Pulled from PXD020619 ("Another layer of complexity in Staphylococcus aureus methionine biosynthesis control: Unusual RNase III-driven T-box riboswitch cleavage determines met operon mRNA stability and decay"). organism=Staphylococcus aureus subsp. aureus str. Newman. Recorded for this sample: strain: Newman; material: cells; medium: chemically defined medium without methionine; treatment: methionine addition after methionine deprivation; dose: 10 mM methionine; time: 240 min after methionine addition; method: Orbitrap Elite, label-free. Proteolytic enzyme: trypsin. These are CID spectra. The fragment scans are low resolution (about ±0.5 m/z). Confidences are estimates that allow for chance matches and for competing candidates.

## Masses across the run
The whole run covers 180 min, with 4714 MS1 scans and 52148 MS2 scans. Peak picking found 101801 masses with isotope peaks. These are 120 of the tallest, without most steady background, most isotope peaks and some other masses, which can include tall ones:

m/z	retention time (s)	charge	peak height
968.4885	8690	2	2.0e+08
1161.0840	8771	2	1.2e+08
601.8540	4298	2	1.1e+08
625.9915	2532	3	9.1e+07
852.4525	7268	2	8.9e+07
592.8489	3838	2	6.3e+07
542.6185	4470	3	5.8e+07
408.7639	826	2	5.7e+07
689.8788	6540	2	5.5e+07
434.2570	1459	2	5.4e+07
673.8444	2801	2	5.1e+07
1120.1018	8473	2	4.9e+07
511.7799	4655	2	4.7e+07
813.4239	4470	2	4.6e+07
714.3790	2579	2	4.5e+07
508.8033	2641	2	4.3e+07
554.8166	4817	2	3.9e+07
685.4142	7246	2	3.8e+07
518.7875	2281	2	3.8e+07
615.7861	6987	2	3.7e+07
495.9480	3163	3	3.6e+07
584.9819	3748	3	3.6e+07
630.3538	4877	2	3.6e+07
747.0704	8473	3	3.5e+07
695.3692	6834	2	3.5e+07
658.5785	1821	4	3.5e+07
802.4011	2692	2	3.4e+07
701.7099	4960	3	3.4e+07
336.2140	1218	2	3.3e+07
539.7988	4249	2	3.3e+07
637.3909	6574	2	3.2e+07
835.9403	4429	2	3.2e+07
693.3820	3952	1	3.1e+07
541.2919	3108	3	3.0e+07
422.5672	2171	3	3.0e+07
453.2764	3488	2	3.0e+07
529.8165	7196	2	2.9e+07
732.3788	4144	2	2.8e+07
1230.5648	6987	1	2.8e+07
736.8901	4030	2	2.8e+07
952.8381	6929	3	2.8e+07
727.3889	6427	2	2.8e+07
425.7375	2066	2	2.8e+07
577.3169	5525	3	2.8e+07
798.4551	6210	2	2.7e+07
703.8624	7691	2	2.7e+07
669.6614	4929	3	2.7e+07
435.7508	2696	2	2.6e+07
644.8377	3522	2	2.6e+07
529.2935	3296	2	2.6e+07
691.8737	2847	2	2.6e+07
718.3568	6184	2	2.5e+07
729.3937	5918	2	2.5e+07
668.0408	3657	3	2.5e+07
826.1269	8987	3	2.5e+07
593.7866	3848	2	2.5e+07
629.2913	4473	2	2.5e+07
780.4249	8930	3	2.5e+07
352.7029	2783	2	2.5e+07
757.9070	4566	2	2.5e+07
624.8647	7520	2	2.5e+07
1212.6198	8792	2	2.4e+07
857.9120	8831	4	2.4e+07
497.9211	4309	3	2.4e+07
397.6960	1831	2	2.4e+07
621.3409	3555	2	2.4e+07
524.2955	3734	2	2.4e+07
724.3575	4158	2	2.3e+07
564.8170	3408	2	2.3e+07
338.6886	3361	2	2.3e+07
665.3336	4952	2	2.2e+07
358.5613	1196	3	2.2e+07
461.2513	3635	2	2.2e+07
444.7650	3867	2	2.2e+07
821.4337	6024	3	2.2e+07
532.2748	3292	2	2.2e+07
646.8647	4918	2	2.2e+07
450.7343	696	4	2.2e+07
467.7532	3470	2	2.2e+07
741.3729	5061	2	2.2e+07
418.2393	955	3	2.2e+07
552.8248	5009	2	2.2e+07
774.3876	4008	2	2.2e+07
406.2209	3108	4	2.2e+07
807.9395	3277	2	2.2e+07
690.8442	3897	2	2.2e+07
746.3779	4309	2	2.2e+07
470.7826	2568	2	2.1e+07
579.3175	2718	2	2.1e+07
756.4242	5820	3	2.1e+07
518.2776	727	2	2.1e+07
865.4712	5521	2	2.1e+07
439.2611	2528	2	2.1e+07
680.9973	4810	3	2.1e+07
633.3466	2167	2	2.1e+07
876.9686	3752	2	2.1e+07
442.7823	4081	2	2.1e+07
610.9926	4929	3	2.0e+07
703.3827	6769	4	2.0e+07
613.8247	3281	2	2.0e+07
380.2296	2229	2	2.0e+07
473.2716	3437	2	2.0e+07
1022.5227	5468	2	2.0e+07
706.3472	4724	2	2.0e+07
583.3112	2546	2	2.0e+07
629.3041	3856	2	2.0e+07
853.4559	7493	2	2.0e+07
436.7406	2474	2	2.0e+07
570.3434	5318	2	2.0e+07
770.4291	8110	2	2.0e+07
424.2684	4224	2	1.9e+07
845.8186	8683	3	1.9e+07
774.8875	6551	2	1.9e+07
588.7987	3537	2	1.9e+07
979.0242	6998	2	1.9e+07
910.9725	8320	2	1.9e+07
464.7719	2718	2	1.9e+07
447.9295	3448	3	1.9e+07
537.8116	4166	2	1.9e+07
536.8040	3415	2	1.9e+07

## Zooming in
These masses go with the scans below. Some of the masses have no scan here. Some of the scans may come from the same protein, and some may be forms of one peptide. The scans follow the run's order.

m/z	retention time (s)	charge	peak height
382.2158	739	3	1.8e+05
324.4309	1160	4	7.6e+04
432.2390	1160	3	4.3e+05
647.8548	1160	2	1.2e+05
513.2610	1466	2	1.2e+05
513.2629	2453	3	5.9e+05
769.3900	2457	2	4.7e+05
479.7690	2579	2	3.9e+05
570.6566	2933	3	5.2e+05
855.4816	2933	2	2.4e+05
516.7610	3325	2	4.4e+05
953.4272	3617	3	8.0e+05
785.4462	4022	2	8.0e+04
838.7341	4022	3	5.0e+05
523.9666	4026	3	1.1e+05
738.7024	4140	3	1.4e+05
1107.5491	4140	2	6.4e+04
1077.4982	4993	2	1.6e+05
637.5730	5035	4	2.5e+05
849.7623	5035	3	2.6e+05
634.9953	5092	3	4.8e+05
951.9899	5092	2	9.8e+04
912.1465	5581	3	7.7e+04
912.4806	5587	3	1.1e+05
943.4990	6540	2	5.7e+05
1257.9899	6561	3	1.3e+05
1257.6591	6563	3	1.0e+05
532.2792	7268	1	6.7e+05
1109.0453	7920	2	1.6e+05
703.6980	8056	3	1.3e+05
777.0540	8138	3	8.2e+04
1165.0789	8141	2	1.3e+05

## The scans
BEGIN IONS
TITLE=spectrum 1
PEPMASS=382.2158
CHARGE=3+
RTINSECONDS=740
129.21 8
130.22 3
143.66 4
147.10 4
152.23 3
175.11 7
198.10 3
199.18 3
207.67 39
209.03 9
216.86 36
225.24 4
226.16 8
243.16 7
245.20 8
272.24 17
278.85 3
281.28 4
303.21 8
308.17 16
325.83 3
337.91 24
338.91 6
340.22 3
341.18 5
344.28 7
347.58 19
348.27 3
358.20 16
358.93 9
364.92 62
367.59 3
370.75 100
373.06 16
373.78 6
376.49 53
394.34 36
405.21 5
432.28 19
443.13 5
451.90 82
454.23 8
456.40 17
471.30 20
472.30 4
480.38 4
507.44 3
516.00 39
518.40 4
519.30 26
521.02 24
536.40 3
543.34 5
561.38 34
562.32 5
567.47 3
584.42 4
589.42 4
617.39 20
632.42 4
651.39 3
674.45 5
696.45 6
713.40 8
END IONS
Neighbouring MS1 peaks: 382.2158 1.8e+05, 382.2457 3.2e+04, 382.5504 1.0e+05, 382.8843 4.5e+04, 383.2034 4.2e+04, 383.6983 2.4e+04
Candidate peptides:
#1 NKDILEEKR, probability 99%
From: YhaN AAA domain-containing protein (NWMN_1735, A0A0H3K8Z9)
Matched peaks:
175.11	y1
216.86	y3++
226.16	b2-NH3
243.16	b2
272.24	y4-H2O++
281.28	y4++
303.21	y2
337.91	y5++
340.22	b3-H2O
341.18	b3-NH3
358.20	b3
376.49	p-H2O+++
394.34	y6++
432.28	y3
451.90	y7++
471.30	b4
472.30	b4 iso1
516.00	y8++
561.38	y4
562.32	y4 iso1
584.42	b5
674.45	y5
713.40	b6

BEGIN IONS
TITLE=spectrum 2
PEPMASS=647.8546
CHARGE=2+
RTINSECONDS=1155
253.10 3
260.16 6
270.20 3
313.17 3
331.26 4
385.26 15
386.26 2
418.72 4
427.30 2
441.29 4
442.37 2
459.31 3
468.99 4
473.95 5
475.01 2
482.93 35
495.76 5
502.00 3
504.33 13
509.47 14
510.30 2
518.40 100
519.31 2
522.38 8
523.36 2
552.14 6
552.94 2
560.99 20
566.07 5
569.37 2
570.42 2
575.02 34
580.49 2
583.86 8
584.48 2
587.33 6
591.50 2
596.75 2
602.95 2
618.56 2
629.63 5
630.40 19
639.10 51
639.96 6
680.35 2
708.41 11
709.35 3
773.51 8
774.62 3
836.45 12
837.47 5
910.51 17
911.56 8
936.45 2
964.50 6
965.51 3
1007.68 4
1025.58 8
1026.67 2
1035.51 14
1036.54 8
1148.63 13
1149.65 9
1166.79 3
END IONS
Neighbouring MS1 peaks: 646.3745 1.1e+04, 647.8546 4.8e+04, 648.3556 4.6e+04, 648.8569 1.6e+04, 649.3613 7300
Candidate peptides:
#1 IRDHWQQALK, probability 99%
From: YhaN AAA domain-containing protein (NWMN_1735, A0A0H3K8Z9)
Matched peaks:
253.10	b2-NH3
260.16	y2
270.20	b2
313.17	y3-H2O
331.26	y3
385.26	b3
386.26	b3 iso1
441.29	y4-H2O
459.31	y4
482.93	b7++
504.33	b4-H2O
509.47	b8-H2O++
518.40	b8++
522.38	b4
523.36	b4 iso1
575.02	b9++
587.33	y5
591.50	y9++
639.10	p-H2O++
708.41	b5
709.35	b5 iso1
773.51	y6
774.62	y6 iso1
836.45	b6
837.47	b6 iso1
910.51	y7
911.56	y7 iso1
964.50	b7
965.51	b7 iso1
1025.58	y8
1026.67	y8 iso1
1035.51	b8
1036.54	b8 iso1
1148.63	b9
1149.65	b9 iso1

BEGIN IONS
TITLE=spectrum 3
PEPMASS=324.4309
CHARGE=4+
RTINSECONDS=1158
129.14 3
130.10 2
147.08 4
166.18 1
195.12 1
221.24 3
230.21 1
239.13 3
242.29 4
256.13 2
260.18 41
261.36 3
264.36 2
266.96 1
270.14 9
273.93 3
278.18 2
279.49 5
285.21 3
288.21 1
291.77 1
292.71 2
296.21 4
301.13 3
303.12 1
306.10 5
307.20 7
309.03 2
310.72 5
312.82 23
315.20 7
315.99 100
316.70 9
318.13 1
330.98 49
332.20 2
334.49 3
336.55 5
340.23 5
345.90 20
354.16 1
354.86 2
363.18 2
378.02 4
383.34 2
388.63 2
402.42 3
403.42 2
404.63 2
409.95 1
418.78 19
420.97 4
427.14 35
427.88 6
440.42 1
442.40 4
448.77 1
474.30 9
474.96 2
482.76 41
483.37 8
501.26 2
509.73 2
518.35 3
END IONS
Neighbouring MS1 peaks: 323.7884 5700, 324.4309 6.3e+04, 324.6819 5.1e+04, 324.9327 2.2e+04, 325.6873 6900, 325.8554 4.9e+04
The same neutral mass as scan 2, at another charge and at about the same time. Recurring here: scan 2's b2, b7++, y2 and y3.
Candidate peptides:
#1 IRDHWQQALK, probability 99%
From: YhaN AAA domain-containing protein (NWMN_1735, A0A0H3K8Z9)
Matched peaks:
147.08	y1
260.18	y2
270.14	b2
330.98	y3
345.90	b5-H2O++ or b8+++
418.78	b6++
482.76	b7++

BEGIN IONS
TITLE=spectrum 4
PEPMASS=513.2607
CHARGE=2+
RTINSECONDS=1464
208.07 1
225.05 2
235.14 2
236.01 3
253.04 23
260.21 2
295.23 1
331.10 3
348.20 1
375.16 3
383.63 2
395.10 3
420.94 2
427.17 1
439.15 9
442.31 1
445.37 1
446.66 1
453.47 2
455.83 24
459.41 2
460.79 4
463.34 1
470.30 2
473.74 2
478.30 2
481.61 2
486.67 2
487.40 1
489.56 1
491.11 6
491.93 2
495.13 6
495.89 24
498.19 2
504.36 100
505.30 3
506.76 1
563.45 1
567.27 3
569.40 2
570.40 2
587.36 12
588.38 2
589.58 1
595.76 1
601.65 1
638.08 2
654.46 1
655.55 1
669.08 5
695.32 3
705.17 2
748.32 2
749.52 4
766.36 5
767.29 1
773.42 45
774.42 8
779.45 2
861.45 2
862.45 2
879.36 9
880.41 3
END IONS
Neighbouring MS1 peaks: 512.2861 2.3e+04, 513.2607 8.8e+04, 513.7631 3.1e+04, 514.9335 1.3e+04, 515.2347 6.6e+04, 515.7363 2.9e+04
Relative to scan 2, this peptide measures about 269.19 Da lighter. The peaks in common include scan 2's y2, y3, y4, y5 and y6. Shifted by that mass: scan 2's b4 to 253.04 (b2 here), b5 to 439.15 (b3 here), b6 to 567.27 (b4 here), b7 to 695.32 (b5 here), b8 to 766.36 (b6 here).
Candidate peptides:
#1 DHWQQALK, probability 99%
From: YhaN AAA domain-containing protein (NWMN_1735, A0A0H3K8Z9)
Matched peaks:
235.14	b2-H2O
253.04	b2
260.21	y2
331.10	y3
439.15	b3
455.83	y7++
459.41	y4
504.36	p-H2O++
567.27	b4
570.40	y5-NH3
587.36	y5
588.38	y5 iso1
695.32	b5
748.32	b6-H2O
766.36	b6
767.29	b6 iso1
773.42	y6
774.42	y6 iso1
861.45	b7-H2O
879.36	b7
880.41	b7 iso1

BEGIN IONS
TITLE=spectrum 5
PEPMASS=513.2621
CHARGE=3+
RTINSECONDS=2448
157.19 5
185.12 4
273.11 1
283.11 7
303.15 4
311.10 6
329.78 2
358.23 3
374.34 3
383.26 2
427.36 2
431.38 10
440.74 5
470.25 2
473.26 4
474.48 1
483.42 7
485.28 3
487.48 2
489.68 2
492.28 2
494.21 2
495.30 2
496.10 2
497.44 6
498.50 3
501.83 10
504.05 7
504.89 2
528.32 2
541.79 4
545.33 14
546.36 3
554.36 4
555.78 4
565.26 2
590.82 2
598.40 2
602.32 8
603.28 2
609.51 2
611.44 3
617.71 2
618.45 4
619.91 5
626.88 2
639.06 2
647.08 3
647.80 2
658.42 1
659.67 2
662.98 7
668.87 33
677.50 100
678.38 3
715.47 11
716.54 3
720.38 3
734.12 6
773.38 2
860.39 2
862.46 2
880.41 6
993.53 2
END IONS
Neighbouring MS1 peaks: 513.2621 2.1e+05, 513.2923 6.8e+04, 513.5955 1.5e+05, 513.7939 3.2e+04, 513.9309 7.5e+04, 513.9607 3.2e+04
Candidate peptides:
#1 ALDQHISDLNQQR, probability 99%
From: YhaN AAA domain-containing protein (NWMN_1735, A0A0H3K8Z9)
Matched peaks:
185.12	b2
303.15	y2
329.78	y5++
440.74	b8++
497.44	b9++
545.33	y4
546.36	y4 iso1
554.36	b10++
555.78	y9++
565.26	b5
618.45	b11++
619.91	y10++
677.50	y11++
773.38	y6
860.39	y7
880.41	b8
993.53	b9

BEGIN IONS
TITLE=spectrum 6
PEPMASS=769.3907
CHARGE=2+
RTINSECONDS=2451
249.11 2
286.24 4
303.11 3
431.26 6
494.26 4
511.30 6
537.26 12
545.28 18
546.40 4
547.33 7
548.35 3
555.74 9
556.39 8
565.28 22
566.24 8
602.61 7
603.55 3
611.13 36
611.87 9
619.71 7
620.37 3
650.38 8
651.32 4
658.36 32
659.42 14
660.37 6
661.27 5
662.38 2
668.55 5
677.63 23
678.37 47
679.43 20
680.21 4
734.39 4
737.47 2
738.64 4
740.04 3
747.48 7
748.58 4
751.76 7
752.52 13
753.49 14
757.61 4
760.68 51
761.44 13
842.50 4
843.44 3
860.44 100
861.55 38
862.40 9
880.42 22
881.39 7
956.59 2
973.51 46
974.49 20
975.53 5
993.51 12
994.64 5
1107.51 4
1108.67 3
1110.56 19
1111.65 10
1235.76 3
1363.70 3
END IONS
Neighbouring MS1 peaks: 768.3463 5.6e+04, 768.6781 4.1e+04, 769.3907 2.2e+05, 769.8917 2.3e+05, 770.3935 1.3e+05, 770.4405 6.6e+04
Same neutral mass as scan 5, at another charge and at about the same time. Shared peaks include scan 5's b5, b8, b9, y2, y4, y7, y9++ and y11++.
Candidate peptides:
#1 ALDQHISDLNQQR, probability 99%
From: YhaN AAA domain-containing protein (NWMN_1735, A0A0H3K8Z9)
Matched peaks:
286.24	y2-NH3
303.11	y2
431.26	y3
537.26	a5
545.28	y4
546.40	y4 iso1
547.33	b5-H2O
555.74	y9++
565.28	b5
566.24	b5 iso1
650.38	a6
658.36	y5
659.42	y5 iso1
677.63	y11++
678.37	b6
679.43	b6 iso1
737.47	a7
747.48	b7-H2O
748.58	b7-H2O iso1
760.68	p-H2O++
842.50	y7-H2O
860.44	y7
861.55	y7 iso1
880.42	b8
881.39	b8 iso1
973.51	y8
974.49	y8 iso1
993.51	b9
994.64	b9 iso1
1107.51	b10
1108.67	b10 iso1
1110.56	y9
1111.65	y9 iso1
1235.76	b11
1363.70	b12

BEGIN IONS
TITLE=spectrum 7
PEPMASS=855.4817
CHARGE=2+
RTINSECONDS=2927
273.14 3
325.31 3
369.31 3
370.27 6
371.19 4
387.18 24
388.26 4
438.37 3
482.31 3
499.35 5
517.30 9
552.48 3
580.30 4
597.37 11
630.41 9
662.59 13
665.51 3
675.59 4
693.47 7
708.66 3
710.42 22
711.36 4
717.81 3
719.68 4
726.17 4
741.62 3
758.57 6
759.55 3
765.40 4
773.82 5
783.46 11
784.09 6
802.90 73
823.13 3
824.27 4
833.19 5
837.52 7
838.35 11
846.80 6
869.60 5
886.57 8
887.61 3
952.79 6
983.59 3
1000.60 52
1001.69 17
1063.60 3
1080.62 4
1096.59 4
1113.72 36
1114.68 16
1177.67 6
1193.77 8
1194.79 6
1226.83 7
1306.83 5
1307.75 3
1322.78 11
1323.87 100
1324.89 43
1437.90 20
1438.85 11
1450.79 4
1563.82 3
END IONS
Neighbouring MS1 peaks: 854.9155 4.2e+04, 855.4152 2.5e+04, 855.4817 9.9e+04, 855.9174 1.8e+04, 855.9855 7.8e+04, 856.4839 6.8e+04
Candidate peptides:
#1 SGKNPIINQQIEQLK, probability 99%
From: YhaN AAA domain-containing protein (NWMN_1735, A0A0H3K8Z9)
Matched peaks:
273.14	b3
369.31	b4-H2O
387.18	b4
499.35	y4-H2O
517.30	y4
580.30	b6-NH3
597.37	b6
630.41	y5
662.59	y11++
693.47	b7-NH3
710.42	b7
711.36	b7 iso1
719.68	y12++
758.57	y6
759.55	y6 iso1
783.46	y13++
869.60	y7-NH3
886.57	y7
887.61	y7 iso1
983.59	y8-NH3
1000.60	y8
1001.69	y8 iso1
1063.60	b10-NH3
1080.62	b10
1096.59	y9-NH3
1113.72	y9
1114.68	y9 iso1
1193.77	b11
1194.79	b11 iso1
1226.83	y10
1306.83	y11-NH3
1307.75	y11-NH3 iso1
1322.78	b12
1323.87	y11
1324.89	y11 iso1
1437.90	y12
1438.85	y12 iso1
1450.79	b13
1563.82	b14

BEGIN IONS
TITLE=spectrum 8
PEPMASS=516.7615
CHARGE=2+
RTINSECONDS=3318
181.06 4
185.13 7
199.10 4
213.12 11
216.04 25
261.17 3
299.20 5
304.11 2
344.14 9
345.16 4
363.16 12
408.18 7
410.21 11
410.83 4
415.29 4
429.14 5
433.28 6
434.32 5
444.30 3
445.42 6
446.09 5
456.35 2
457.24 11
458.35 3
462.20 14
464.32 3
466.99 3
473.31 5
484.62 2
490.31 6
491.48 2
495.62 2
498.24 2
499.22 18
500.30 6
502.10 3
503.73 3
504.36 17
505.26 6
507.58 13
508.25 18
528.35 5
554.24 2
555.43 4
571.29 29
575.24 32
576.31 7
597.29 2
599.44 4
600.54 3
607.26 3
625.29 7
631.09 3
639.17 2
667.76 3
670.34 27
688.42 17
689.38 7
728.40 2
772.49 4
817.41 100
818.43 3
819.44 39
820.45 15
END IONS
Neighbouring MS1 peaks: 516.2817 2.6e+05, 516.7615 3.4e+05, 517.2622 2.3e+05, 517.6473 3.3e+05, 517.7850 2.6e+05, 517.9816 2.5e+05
Candidate peptides:
#1 SQFVYFNK, probability 99%
From: YhaN AAA domain-containing protein (NWMN_1735, A0A0H3K8Z9)
Matched peaks:
199.10	b2-NH3
216.04	b2
261.17	y2
363.16	b3
408.18	y3
444.30	b4-H2O
462.20	b4
507.58	p-H2O++
554.24	y4-NH3
571.29	y4
607.26	b5-H2O
625.29	b5
670.34	y5
772.49	b6
817.41	y6
818.43	y6 iso1

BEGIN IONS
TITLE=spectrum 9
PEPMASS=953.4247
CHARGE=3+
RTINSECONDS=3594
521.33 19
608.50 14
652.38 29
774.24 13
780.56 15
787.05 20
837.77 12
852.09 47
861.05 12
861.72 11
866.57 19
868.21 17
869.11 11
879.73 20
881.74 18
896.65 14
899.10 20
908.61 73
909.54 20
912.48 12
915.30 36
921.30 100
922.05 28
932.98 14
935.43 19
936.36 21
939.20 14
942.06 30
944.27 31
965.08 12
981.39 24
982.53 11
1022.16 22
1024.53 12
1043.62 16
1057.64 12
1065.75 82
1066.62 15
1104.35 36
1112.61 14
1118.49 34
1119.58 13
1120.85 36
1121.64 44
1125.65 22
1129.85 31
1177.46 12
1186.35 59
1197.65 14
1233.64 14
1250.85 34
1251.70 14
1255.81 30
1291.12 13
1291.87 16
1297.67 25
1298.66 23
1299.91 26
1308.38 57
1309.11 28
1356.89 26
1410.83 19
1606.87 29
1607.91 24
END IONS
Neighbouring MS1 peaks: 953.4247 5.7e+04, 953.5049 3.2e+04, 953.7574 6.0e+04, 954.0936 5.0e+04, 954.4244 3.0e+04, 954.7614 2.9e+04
Candidate peptides:
#1 DKDELQSNIGWSETHHDVDSSEAMK, probability 99%
From: YhaN AAA domain-containing protein (NWMN_1735, A0A0H3K8Z9)
Matched peaks:
652.38	y6
787.05	y14++
837.77	b22+++
866.57	y8
908.61	y16++
912.48	b8-H2O
915.30	y24+++
965.08	y17++
981.39	y9
982.53	y9 iso1
1022.16	y18++
1043.62	b9
1065.75	y19++
1104.35	b19++
1118.49	y10
1119.58	y10 iso1
1129.85	y20++
1186.35	y21++
1250.85	y22++
1255.81	b22++ or y11
1291.12	b23++
1308.38	y23++

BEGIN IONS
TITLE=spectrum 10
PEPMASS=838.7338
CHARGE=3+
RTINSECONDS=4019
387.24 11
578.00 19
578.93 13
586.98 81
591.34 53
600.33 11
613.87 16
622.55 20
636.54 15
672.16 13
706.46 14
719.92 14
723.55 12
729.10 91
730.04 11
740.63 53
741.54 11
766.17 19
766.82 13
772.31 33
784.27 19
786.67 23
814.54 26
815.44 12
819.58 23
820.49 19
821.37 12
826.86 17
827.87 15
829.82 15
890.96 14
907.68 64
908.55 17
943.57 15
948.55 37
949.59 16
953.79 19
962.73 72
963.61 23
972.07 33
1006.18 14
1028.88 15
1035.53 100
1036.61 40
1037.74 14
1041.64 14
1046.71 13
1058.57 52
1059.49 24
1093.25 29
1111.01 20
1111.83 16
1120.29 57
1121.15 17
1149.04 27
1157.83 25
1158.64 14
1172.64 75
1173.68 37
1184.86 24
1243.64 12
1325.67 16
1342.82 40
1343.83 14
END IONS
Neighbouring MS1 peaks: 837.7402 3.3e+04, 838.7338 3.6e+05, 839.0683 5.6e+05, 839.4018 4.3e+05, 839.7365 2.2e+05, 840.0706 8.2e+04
Candidate peptides:
#1 SLEENKIEDNAVHSELDSVEEK, probability 99%
From: YhaN AAA domain-containing protein (NWMN_1735, A0A0H3K8Z9)
Matched peaks:
387.24	y3-H2O
586.98	b10++ or y10++
591.34	y5
622.55	b11++
636.54	y11++
672.16	y12++ or b12++
706.46	y6
729.10	y13++
740.63	b13++
772.31	y20+++
784.27	b14++ or b21-H2O+++
786.67	y14++
814.54	b7
815.44	b7 iso1
819.58	y7
907.68	y16++
943.57	b8
948.55	y8
949.59	y8 iso1
962.73	b17++
1006.18	b18++
1028.88	y18++
1035.53	y9
1036.61	y9 iso1
1046.71	b19-H2O++
1058.57	b9
1059.49	b9 iso1
1093.25	y19++
1120.29	b20++
1157.83	y20++
1172.64	y10 or b10
1184.86	b21++
1243.64	b11
1325.67	y12-NH3 or b12-NH3
1342.82	y12 or b12

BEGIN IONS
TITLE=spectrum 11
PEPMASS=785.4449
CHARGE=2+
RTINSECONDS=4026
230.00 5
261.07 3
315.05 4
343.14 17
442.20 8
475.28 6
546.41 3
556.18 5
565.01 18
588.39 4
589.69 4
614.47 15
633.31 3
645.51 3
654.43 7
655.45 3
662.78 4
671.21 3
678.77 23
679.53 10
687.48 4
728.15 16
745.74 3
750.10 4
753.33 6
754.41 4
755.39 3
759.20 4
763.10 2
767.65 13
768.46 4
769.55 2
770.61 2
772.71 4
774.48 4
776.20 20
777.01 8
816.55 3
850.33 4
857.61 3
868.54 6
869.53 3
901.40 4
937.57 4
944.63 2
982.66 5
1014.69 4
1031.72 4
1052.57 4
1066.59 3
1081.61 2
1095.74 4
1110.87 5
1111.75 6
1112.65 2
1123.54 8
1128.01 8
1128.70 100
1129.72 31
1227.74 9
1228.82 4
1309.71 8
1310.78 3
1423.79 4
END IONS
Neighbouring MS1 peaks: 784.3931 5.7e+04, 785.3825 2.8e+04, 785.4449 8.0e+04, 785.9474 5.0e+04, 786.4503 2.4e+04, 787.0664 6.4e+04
Candidate peptides:
#1 DNIVPSKEVITLNK, probability 99%
From: YhaN AAA domain-containing protein (NWMN_1735, A0A0H3K8Z9)
Matched peaks:
230.00	b2
261.07	y2
343.14	b3
442.20	b4
475.28	y4
565.01	y10++
588.39	y5
614.47	y11++
687.48	y6
728.15	y13++
754.41	b7
776.20	p-H2O++
816.55	y7
944.63	y8
1031.72	y9
1095.74	b10
1128.70	y10
1129.72	y10 iso1
1227.74	y11
1228.82	y11 iso1
1309.71	b12
1310.78	b12 iso1
1423.79	b13

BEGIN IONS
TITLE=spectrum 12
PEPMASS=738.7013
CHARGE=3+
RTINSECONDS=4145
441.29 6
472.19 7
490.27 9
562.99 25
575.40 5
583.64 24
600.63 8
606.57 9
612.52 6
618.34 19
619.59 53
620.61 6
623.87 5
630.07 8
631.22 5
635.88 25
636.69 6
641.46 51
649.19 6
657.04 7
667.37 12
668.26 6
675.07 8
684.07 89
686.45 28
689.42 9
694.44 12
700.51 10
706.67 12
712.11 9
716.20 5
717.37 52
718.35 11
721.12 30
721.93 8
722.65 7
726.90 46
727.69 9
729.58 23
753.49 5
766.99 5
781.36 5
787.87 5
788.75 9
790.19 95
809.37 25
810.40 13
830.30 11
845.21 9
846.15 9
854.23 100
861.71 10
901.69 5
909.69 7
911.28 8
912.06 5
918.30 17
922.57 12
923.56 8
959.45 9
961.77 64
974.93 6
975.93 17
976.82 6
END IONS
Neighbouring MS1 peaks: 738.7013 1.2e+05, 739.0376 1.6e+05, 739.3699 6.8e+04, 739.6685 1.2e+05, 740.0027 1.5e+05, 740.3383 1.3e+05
Candidate peptides:
#1 EYSQQVIELNEKENLYSK, probability 99%
From: YhaN AAA domain-containing protein (NWMN_1735, A0A0H3K8Z9)
Matched peaks:
490.27	b4-H2O
562.99	y9++
618.34	b5-H2O
619.59	y10++
641.46	y16+++
667.37	b11++
684.07	y11++
717.37	b6-H2O
718.35	b6-H2O iso1
753.49	y6
790.19	y13++
854.23	y14++
918.30	y15++
959.45	b8-H2O
961.77	y16++

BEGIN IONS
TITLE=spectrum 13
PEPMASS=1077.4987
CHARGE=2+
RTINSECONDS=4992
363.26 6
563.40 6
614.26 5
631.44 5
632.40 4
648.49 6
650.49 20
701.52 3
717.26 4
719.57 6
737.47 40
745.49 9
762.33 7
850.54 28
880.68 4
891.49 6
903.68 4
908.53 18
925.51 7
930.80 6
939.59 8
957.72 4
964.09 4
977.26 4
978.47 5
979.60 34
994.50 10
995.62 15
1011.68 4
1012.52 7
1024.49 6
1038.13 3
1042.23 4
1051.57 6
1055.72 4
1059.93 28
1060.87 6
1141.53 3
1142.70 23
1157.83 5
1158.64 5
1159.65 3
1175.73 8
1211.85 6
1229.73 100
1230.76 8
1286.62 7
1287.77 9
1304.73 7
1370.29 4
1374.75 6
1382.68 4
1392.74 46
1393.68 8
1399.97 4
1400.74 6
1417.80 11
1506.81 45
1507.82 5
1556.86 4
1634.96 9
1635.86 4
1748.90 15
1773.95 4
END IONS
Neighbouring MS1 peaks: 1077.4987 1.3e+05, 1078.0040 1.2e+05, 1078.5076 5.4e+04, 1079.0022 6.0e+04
Candidate peptides:
#1 YLENQNYSYELSSSLSEK, probability 99%
From: YhaN AAA domain-containing protein (NWMN_1735, A0A0H3K8Z9)
Matched peaks:
363.26	y3
563.40	y5
631.44	b5-NH3
648.49	b5
650.49	y6
737.47	y7
745.49	b6-NH3
762.33	b6
850.54	y8
908.53	b7-NH3
925.51	b7
939.59	y16++
979.60	y9
994.50	b8-H2O
995.62	b8-NH3
1012.52	b8
1142.70	y10
1175.73	b9
1229.73	y11
1230.76	y11 iso1
1286.62	b10-H2O
1287.77	b10-NH3
1304.73	b10
1374.75	y12-H2O
1392.74	y12
1393.68	y12 iso1
1400.74	b11-NH3
1417.80	b11
1506.81	y13
1507.82	y13 iso1
1634.96	y14
1635.86	y14 iso1
1748.90	y15
1773.95	b15-H2O

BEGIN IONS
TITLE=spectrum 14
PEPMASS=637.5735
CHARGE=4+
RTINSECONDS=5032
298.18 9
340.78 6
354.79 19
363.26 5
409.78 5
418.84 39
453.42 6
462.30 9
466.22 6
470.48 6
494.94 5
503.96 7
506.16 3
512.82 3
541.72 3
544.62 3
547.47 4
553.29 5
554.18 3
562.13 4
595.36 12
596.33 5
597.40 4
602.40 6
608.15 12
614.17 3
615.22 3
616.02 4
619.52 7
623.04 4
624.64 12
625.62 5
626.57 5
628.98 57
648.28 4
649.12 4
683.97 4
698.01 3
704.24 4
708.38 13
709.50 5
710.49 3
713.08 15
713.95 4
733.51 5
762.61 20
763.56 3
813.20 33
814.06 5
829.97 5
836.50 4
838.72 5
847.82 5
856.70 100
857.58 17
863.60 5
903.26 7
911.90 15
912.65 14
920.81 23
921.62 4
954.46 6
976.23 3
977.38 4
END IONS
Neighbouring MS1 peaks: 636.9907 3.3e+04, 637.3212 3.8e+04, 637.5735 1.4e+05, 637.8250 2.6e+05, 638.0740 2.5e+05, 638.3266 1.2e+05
Candidate peptides:
#1 GRHDELQSTVENVKDELYLSSK, probability 99%
From: YhaN AAA domain-containing protein (NWMN_1735, A0A0H3K8Z9)
Matched peaks:
298.18	b5++
354.79	b6++
418.84	b7++
462.30	b8++
466.22	b4
595.36	b5
596.33	b5 iso1
708.38	b6
709.50	b6 iso1
713.08	y12++
762.61	y13++
813.20	y14++
836.50	b7
856.70	y15++
911.90	y16-H2O++ or y16-NH3++
920.81	y16++
954.46	y8

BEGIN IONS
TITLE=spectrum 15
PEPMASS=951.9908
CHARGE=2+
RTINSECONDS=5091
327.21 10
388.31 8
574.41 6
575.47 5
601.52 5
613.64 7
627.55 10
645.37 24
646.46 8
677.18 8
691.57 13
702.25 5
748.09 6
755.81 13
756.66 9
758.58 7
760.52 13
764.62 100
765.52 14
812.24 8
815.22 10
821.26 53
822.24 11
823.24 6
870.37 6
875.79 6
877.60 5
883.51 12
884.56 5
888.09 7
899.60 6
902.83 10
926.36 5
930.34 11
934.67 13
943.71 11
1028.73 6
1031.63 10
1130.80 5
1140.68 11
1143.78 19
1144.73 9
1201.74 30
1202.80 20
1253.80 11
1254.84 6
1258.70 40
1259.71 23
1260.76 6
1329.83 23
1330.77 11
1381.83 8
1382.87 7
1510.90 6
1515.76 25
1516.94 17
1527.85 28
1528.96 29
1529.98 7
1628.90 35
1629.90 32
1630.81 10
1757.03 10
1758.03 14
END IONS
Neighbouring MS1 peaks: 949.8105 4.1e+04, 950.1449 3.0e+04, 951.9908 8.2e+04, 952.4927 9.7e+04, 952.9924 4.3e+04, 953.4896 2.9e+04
Candidate peptides:
#1 VYLPNDAVRDDAWLQK, probability 99%
From: YhaN AAA domain-containing protein (NWMN_1735, A0A0H3K8Z9)
Matched peaks:
388.31	y3
574.41	y4
601.52	y10++
645.37	y5
646.46	y5 iso1
758.58	b13++
760.52	y6
764.62	y13++
812.24	y14-H2O++
815.22	b14++
821.26	y14++
902.83	y15++
1028.73	b9
1031.63	y8
1130.80	y9
1143.78	b10
1144.73	b10 iso1
1201.74	y10
1202.80	y10 iso1
1258.70	b11
1259.71	b11 iso1
1329.83	b12
1330.77	b12 iso1
1510.90	y13-NH3
1515.76	b13
1516.94	b13 iso1
1527.85	y13
1528.96	y13 iso1
1628.90	b14
1629.90	b14 iso1
1757.03	b15

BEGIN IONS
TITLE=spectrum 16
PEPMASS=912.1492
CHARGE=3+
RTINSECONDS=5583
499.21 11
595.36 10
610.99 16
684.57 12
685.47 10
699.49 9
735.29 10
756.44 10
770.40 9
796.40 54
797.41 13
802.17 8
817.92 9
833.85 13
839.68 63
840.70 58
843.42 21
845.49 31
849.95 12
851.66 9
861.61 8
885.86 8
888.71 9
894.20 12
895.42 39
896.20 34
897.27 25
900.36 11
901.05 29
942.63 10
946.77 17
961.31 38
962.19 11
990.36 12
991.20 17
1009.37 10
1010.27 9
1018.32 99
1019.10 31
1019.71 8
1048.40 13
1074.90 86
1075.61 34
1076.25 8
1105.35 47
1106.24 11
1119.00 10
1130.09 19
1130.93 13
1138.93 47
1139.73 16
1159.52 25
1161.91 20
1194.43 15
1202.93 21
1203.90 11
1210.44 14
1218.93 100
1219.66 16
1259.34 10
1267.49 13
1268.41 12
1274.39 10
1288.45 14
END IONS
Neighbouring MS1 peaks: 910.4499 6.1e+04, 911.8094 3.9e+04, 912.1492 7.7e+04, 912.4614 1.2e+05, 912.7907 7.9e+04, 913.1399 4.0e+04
Candidate peptides:
#1 SLEQQLNIEPITFPEKGVDRYEK picked at isotope +1, probability 45%
#2 SLEQQLN(deam)IEPITFPEKGVDRYEK, probability 45%
Deamidation and a 13C precursor both add about 1 Da.
From: YhaN AAA domain-containing protein (NWMN_1735, A0A0H3K8Z9)
Matched peaks under the best match:
595.36	y4
610.99	y10++
684.57	y11++
699.49	b6
845.49	y21+++
861.61	b15-H2O++
961.31	y16++
1018.32	y17++
1074.90	y18++
1138.93	y19++
1202.93	y20++
1267.49	y21++

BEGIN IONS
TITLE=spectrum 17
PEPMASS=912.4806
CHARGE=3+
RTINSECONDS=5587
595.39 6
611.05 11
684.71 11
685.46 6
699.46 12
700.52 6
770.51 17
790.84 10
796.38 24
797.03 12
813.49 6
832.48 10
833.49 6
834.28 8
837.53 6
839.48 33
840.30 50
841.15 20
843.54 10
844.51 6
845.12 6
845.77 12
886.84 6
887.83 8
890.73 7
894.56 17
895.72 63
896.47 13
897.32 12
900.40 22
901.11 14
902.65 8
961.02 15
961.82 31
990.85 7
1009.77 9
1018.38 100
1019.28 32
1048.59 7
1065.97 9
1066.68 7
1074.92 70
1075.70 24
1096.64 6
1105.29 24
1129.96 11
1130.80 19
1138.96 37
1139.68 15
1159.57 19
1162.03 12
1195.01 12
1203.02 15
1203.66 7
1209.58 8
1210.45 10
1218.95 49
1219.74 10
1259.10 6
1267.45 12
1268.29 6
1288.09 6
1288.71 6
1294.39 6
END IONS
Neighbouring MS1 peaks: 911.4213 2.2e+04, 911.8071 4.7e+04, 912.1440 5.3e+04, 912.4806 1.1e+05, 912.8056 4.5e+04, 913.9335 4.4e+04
Candidate peptides:
#1 SLEQQLNIEPITFPEKGVDRYEK picked at isotope +2, probability 85%
#2 SLEQQLN(deam)IEPITFPEKGVDRYEK picked at isotope +1, probability 15%
Deamidation and a 13C precursor both add about 1 Da.
From: YhaN AAA domain-containing protein (NWMN_1735, A0A0H3K8Z9)
Matched peaks under the best match:
595.39	y4
611.05	y10++
684.71	y11++
699.46	b6
700.52	b6 iso1
796.38	b7-NH3 or y20-H2O+++
797.03	b14-H2O++
813.49	b7
840.30	y14++
961.02	y16++
1018.38	y17++
1074.92	y18++
1138.96	y19++
1203.02	y20++
1203.66	y10-NH3
1267.45	y21++
1294.39	b22++

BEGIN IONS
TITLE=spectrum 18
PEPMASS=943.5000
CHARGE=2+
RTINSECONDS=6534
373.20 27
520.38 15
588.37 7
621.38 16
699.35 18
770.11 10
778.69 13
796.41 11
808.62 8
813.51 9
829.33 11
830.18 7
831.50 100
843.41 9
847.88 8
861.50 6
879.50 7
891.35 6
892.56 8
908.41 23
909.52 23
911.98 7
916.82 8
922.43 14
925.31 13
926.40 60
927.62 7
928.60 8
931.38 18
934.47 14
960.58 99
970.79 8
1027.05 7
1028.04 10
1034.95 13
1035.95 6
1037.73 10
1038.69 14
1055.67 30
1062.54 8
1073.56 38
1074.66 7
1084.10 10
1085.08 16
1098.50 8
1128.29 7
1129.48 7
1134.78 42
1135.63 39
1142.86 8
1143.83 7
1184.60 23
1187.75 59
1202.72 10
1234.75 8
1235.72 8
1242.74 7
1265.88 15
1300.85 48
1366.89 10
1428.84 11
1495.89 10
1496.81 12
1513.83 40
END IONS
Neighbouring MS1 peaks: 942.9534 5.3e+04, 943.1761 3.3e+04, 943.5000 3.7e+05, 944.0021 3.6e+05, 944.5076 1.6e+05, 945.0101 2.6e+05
Candidate peptides:
#1 SLEQQLNIEPITFPEK, probability 99%
From: YhaN AAA domain-containing protein (NWMN_1735, A0A0H3K8Z9)
Matched peaks:
373.20	y3
520.38	y4
621.38	y5
699.35	b6
770.11	y13-H2O++
796.41	b7-NH3
813.51	b7
831.50	y7
843.41	y14++
908.41	b8-H2O
926.40	b8
934.47	p-H2O++
960.58	y8
1038.69	b9-NH3
1055.67	b9
1073.56	y9
1074.66	y9 iso1
1187.75	y10
1265.88	b11
1300.85	y11
1366.89	b12
1428.84	y12
1495.89	b13-H2O
1496.81	b13-NH3
1513.83	b13

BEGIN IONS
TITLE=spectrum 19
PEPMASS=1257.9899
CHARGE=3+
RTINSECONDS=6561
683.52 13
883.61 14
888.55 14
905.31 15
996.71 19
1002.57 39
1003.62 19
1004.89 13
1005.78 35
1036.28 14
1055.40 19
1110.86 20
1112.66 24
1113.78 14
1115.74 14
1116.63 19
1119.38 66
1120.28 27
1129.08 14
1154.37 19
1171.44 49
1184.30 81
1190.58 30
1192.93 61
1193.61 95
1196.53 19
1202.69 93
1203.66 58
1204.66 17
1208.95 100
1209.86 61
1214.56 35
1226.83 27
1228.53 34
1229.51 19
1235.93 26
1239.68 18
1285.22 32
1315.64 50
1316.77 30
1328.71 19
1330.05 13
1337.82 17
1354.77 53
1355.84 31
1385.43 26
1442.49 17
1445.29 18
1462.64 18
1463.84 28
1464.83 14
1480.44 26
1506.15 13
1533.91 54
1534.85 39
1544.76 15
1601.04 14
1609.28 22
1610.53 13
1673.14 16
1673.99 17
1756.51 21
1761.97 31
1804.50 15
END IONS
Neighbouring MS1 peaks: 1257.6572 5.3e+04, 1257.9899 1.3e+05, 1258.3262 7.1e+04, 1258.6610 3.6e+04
Candidate peptides:
#1 LAQLKEEATQLEPVKQ(deam)SDIDAFISLNQQENEIK picked at isotope +1, probability 80%
#2 LAQLKEEATQ(deam)LEPVKQSDIDAFISLNQQENEIK picked at isotope +1, probability 10%
From: YhaN AAA domain-containing protein (NWMN_1735, A0A0H3K8Z9)
Matched peaks under the best match:
683.52	b6
883.61	b8
888.55	y7
996.71	b18-H2O++
1002.57	y8
1003.62	y8 iso1
1005.78	b18++
1110.86	b20-H2O++ or y19++
1112.66	b10
1113.78	b10 iso1
1115.74	y9
1171.44	b31+++
1196.53	y31+++
1202.69	y10
1203.66	y10 iso1
1208.95	y21++ or b32+++
1228.53	b22++
1285.22	b23++
1315.64	y11
1316.77	y11 iso1
1328.71	b24++
1337.82	b12-NH3
1354.77	b12
1355.84	b12 iso1
1385.43	b25++ or y24-H2O++
1442.49	b26++
1480.44	y26++
1533.91	y13
1534.85	y13 iso1
1544.76	y27++
1609.28	y28++
1756.51	b31++
1761.97	y15

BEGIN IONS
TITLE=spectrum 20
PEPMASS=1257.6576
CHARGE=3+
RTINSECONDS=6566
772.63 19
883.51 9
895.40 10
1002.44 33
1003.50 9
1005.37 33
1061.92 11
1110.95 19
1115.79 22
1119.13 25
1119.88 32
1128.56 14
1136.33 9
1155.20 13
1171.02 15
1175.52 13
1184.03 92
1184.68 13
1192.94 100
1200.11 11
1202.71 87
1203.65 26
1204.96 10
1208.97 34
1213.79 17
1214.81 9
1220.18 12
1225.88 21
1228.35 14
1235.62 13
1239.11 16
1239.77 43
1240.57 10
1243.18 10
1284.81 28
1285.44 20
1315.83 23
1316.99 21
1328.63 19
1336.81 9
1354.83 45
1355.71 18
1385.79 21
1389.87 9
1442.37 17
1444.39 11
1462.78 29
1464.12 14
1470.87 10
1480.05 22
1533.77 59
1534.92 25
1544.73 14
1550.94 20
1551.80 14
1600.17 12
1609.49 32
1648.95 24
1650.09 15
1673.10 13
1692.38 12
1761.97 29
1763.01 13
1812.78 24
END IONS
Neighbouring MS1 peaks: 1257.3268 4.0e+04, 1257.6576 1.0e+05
Candidate peptides:
#1 LAQLKEEATQLEPVKQ(deam)SDIDAFISLNQQENEIK, probability 65%
#2 LAQLKEEATQLEPVKQSDIDAFISLNQQENEIK picked at isotope +1, probability 15%
#3 another sequence or form, probability 20%
From: YhaN AAA domain-containing protein (NWMN_1735, A0A0H3K8Z9), if the peptide is right
Matched peaks under the best match:
883.51	b8
1002.44	y8
1003.50	y8 iso1
1115.79	y9
1119.88	b20++
1128.56	b30+++
1155.20	b21++
1184.68	y10-H2O
1202.71	y10
1203.65	y10 iso1
1208.97	y21++ or b32+++
1225.88	b11
1285.44	b23++
1315.83	y11
1316.99	y11 iso1
1336.81	b12-H2O
1354.83	b12
1355.71	b12 iso1
1442.37	b26++
1462.78	y12
1533.77	y13
1534.92	y13 iso1
1544.73	y27++
1550.94	b14
1551.80	b14 iso1
1609.49	y28++
1648.95	y14
1650.09	y14 iso1
1761.97	y15
1763.01	y15 iso1

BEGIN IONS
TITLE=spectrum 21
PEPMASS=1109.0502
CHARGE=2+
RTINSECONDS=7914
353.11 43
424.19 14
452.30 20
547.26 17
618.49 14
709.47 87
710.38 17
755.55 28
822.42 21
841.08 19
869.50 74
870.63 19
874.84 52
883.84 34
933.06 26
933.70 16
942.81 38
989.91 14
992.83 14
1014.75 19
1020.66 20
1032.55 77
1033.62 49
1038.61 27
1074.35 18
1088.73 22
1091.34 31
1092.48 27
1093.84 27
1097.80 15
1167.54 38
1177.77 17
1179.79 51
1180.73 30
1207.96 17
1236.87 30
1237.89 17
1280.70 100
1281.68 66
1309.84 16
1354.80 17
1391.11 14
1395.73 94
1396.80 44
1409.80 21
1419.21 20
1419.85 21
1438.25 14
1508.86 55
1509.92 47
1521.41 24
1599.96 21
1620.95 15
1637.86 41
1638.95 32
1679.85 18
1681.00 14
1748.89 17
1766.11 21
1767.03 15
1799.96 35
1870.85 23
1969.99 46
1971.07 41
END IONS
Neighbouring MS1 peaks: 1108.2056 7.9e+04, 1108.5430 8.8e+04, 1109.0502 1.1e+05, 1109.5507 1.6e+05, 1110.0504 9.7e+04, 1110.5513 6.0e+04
Candidate peptides:
#1 (pyro)-QQLVQELDTFYNHAEAVTK, probability 99%
From: YhaN AAA domain-containing protein (NWMN_1735, A0A0H3K8Z9)
Matched peaks:
353.11	b3
452.30	b4
547.26	y5
618.49	y6
709.47	b6
710.38	b6 iso1
755.55	y7
822.42	b7
869.50	y8
870.63	y8 iso1
883.84	y15++
933.06	y16++
989.91	y17++
1020.66	b9-H2O
1032.55	y9
1033.62	y9 iso1
1038.61	b9
1167.54	b10-H2O
1179.79	y10
1180.73	y10 iso1
1280.70	y11
1281.68	y11 iso1
1395.73	y12
1396.80	y12 iso1
1508.86	y13
1509.92	y13 iso1
1599.96	b13
1637.86	y14
1638.95	y14 iso1
1748.89	y15-NH3
1799.96	b15
1870.85	b16
1969.99	b17
1971.07	b17 iso1

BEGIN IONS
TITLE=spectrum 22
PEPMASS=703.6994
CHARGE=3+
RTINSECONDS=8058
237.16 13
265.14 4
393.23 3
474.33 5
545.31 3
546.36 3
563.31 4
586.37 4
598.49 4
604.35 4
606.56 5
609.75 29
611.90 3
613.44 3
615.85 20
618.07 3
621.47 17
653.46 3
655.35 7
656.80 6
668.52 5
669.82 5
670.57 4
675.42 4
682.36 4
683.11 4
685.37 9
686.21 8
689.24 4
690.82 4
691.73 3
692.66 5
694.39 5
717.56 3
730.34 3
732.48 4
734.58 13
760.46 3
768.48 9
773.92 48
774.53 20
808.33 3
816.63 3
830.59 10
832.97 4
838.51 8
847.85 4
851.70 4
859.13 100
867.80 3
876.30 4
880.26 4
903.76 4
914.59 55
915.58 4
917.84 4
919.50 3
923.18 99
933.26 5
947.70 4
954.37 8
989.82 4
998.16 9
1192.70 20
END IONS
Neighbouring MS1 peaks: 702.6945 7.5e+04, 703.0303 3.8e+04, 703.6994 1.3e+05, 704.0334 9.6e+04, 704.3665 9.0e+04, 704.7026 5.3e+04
Candidate peptides:
#1 TYQGIFSFDVLGLQDIHR, probability 90%
From: YhaN AAA domain-containing protein (NWMN_1735, A0A0H3K8Z9)
Matched peaks:
237.16	a2
265.14	b2
393.23	b3
545.31	b5-H2O
563.31	b5
609.75	y16-H2O+++
615.85	y16+++
668.52	y5
773.92	y13++
830.59	y14++
838.51	y7
859.13	y15++
923.18	y16++

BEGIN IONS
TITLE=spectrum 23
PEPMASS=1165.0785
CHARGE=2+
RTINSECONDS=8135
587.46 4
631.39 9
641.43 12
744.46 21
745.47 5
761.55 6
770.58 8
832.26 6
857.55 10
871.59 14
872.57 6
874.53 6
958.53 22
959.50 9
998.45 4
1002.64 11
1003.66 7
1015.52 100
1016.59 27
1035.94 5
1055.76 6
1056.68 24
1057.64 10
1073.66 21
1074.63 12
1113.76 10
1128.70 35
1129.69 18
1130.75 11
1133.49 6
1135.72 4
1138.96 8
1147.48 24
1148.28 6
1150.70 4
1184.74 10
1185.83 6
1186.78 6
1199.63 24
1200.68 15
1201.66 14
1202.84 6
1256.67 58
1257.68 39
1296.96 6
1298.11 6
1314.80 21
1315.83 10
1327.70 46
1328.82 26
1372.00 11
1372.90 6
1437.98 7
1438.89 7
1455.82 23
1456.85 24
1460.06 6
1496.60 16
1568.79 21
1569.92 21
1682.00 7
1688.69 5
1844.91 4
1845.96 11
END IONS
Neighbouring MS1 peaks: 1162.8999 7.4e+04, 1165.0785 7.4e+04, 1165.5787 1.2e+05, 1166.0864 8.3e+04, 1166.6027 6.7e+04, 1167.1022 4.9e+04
Candidate peptides:
#1 QLQDYLLQAGALGSTEFTSMR, probability 99%
From: YhaN AAA domain-containing protein (NWMN_1735, A0A0H3K8Z9)
Matched peaks:
631.39	b5-NH3
641.43	y5
744.46	b6-NH3
745.47	b6-NH3 iso1
761.55	b6
770.58	y6
857.55	b7-NH3
871.59	y7
872.57	y7 iso1
874.53	b7
958.53	y8
959.50	y8 iso1
998.45	y9-NH3
1002.64	b8
1003.66	b8 iso1
1015.52	y9
1016.59	y9 iso1
1055.76	b9-H2O
1056.68	b9-NH3
1057.64	b9-NH3 iso1
1073.66	b9
1074.63	b9 iso1
1128.70	y10
1129.69	y10 iso1
1184.74	b11-NH3
1185.83	b11-NH3 iso1
1199.63	y11
1200.68	y11 iso1
1256.67	y12
1257.68	y12 iso1
1314.80	b12
1315.83	b12 iso1
1327.70	y13
1328.82	y13 iso1
1455.82	y14
1456.85	y14 iso1
1568.79	y15
1569.92	y15 iso1
1682.00	y16
1844.91	y17

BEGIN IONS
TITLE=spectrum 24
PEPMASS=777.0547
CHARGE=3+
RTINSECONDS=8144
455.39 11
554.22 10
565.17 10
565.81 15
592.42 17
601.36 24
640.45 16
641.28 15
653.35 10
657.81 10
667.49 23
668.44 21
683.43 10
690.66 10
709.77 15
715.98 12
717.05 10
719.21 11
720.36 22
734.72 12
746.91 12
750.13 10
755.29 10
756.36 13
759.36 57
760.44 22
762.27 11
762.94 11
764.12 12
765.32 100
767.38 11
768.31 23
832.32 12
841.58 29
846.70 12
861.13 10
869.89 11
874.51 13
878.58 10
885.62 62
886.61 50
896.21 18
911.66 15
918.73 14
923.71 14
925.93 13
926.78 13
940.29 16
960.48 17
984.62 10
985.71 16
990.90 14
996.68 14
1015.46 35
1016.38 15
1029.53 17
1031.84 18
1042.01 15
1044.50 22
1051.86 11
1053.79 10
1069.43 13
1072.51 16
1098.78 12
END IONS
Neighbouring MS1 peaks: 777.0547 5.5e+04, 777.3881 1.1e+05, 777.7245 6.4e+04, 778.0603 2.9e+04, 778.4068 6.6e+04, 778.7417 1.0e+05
Candidate peptides:
#1 QLQDYLLQAGALGSTEFTSMR, probability 90%
From: YhaN AAA domain-containing protein (NWMN_1735, A0A0H3K8Z9)
Matched peaks:
565.81	b10++
601.36	b11++
657.81	b12++
841.58	y16++
874.51	b7
918.73	b17++
1015.46	y9
1016.38	y9 iso1
1044.50	y19++

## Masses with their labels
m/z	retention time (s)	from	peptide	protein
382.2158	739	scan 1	NKDILEEKR	YhaN AAA domain-containing protein (A0A0H3K8Z9)
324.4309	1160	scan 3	IRDHWQQALK	YhaN AAA domain-containing protein (A0A0H3K8Z9)
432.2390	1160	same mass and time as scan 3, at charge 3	IRDHWQQALK	YhaN AAA domain-containing protein (A0A0H3K8Z9)
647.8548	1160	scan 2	IRDHWQQALK	YhaN AAA domain-containing protein (A0A0H3K8Z9)
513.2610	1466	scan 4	DHWQQALK	YhaN AAA domain-containing protein (A0A0H3K8Z9)
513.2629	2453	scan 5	ALDQHISDLNQQR	YhaN AAA domain-containing protein (A0A0H3K8Z9)
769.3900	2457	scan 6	ALDQHISDLNQQR	YhaN AAA domain-containing protein (A0A0H3K8Z9)
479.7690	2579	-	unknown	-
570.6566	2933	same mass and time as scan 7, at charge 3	SGKNPIINQQIEQLK	YhaN AAA domain-containing protein (A0A0H3K8Z9)
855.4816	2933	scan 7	SGKNPIINQQIEQLK	YhaN AAA domain-containing protein (A0A0H3K8Z9)
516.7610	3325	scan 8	SQFVYFNK	YhaN AAA domain-containing protein (A0A0H3K8Z9)
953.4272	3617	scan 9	DKDELQSNIGWSETHHDVDSSEAMK	YhaN AAA domain-containing protein (A0A0H3K8Z9)
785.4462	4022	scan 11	DNIVPSKEVITLNK	YhaN AAA domain-containing protein (A0A0H3K8Z9)
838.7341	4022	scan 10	SLEENKIEDNAVHSELDSVEEK	YhaN AAA domain-containing protein (A0A0H3K8Z9)
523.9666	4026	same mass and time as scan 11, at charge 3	DNIVPSKEVITLNK	YhaN AAA domain-containing protein (A0A0H3K8Z9)
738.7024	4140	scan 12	EYSQQVIELNEKENLYSK	YhaN AAA domain-containing protein (A0A0H3K8Z9)
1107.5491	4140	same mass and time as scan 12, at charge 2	EYSQQVIELNEKENLYSK	YhaN AAA domain-containing protein (A0A0H3K8Z9)
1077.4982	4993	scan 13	YLENQNYSYELSSSLSEK	YhaN AAA domain-containing protein (A0A0H3K8Z9)
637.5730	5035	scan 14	GRHDELQSTVENVKDELYLSSK	YhaN AAA domain-containing protein (A0A0H3K8Z9)
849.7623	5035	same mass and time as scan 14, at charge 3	GRHDELQSTVENVKDELYLSSK	YhaN AAA domain-containing protein (A0A0H3K8Z9)
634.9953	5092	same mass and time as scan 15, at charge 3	VYLPNDAVRDDAWLQK	YhaN AAA domain-containing protein (A0A0H3K8Z9)
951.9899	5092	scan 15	VYLPNDAVRDDAWLQK	YhaN AAA domain-containing protein (A0A0H3K8Z9)
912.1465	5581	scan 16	SLEQQLNIEPITFPEKGVDRYEK picked at isotope +1 (uncertain)	YhaN AAA domain-containing protein (A0A0H3K8Z9)
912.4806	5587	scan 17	SLEQQLNIEPITFPEKGVDRYEK picked at isotope +2	YhaN AAA domain-containing protein (A0A0H3K8Z9)
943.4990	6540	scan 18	SLEQQLNIEPITFPEK	YhaN AAA domain-containing protein (A0A0H3K8Z9)
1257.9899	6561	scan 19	LAQLKEEATQLEPVKQ(deam)SDIDAFISLNQQENEIK picked at isotope +1 (uncertain)	YhaN AAA domain-containing protein (A0A0H3K8Z9)
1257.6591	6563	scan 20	LAQLKEEATQLEPVKQ(deam)SDIDAFISLNQQENEIK (uncertain)	YhaN AAA domain-containing protein (A0A0H3K8Z9), if the peptide is right
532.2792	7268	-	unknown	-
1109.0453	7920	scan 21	(pyro)-QQLVQELDTFYNHAEAVTK	YhaN AAA domain-containing protein (A0A0H3K8Z9)
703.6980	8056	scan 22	TYQGIFSFDVLGLQDIHR	YhaN AAA domain-containing protein (A0A0H3K8Z9)
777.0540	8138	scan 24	QLQDYLLQAGALGSTEFTSMR	YhaN AAA domain-containing protein (A0A0H3K8Z9)
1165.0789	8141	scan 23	QLQDYLLQAGALGSTEFTSMR	YhaN AAA domain-containing protein (A0A0H3K8Z9)

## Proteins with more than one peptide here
- Scans 1, 2, 3, 4, 5, 6, 7, 8, 9, 10, 11, 12, 13, 14, 15, 16, 17, 18, 19, 21, 22, 23 and 24: 19 peptides of YhaN AAA domain-containing protein (NWMN_1735, A0A0H3K8Z9). These scans cover residues 97-112, 121-138, 144-164, 178-192, 254-276, 295-327, 346-370, 393-414, 426-443, 547-565, 577-598, 616-655, 742-759 and 958-971 of its 978 residues. Scan 20 may belong here too.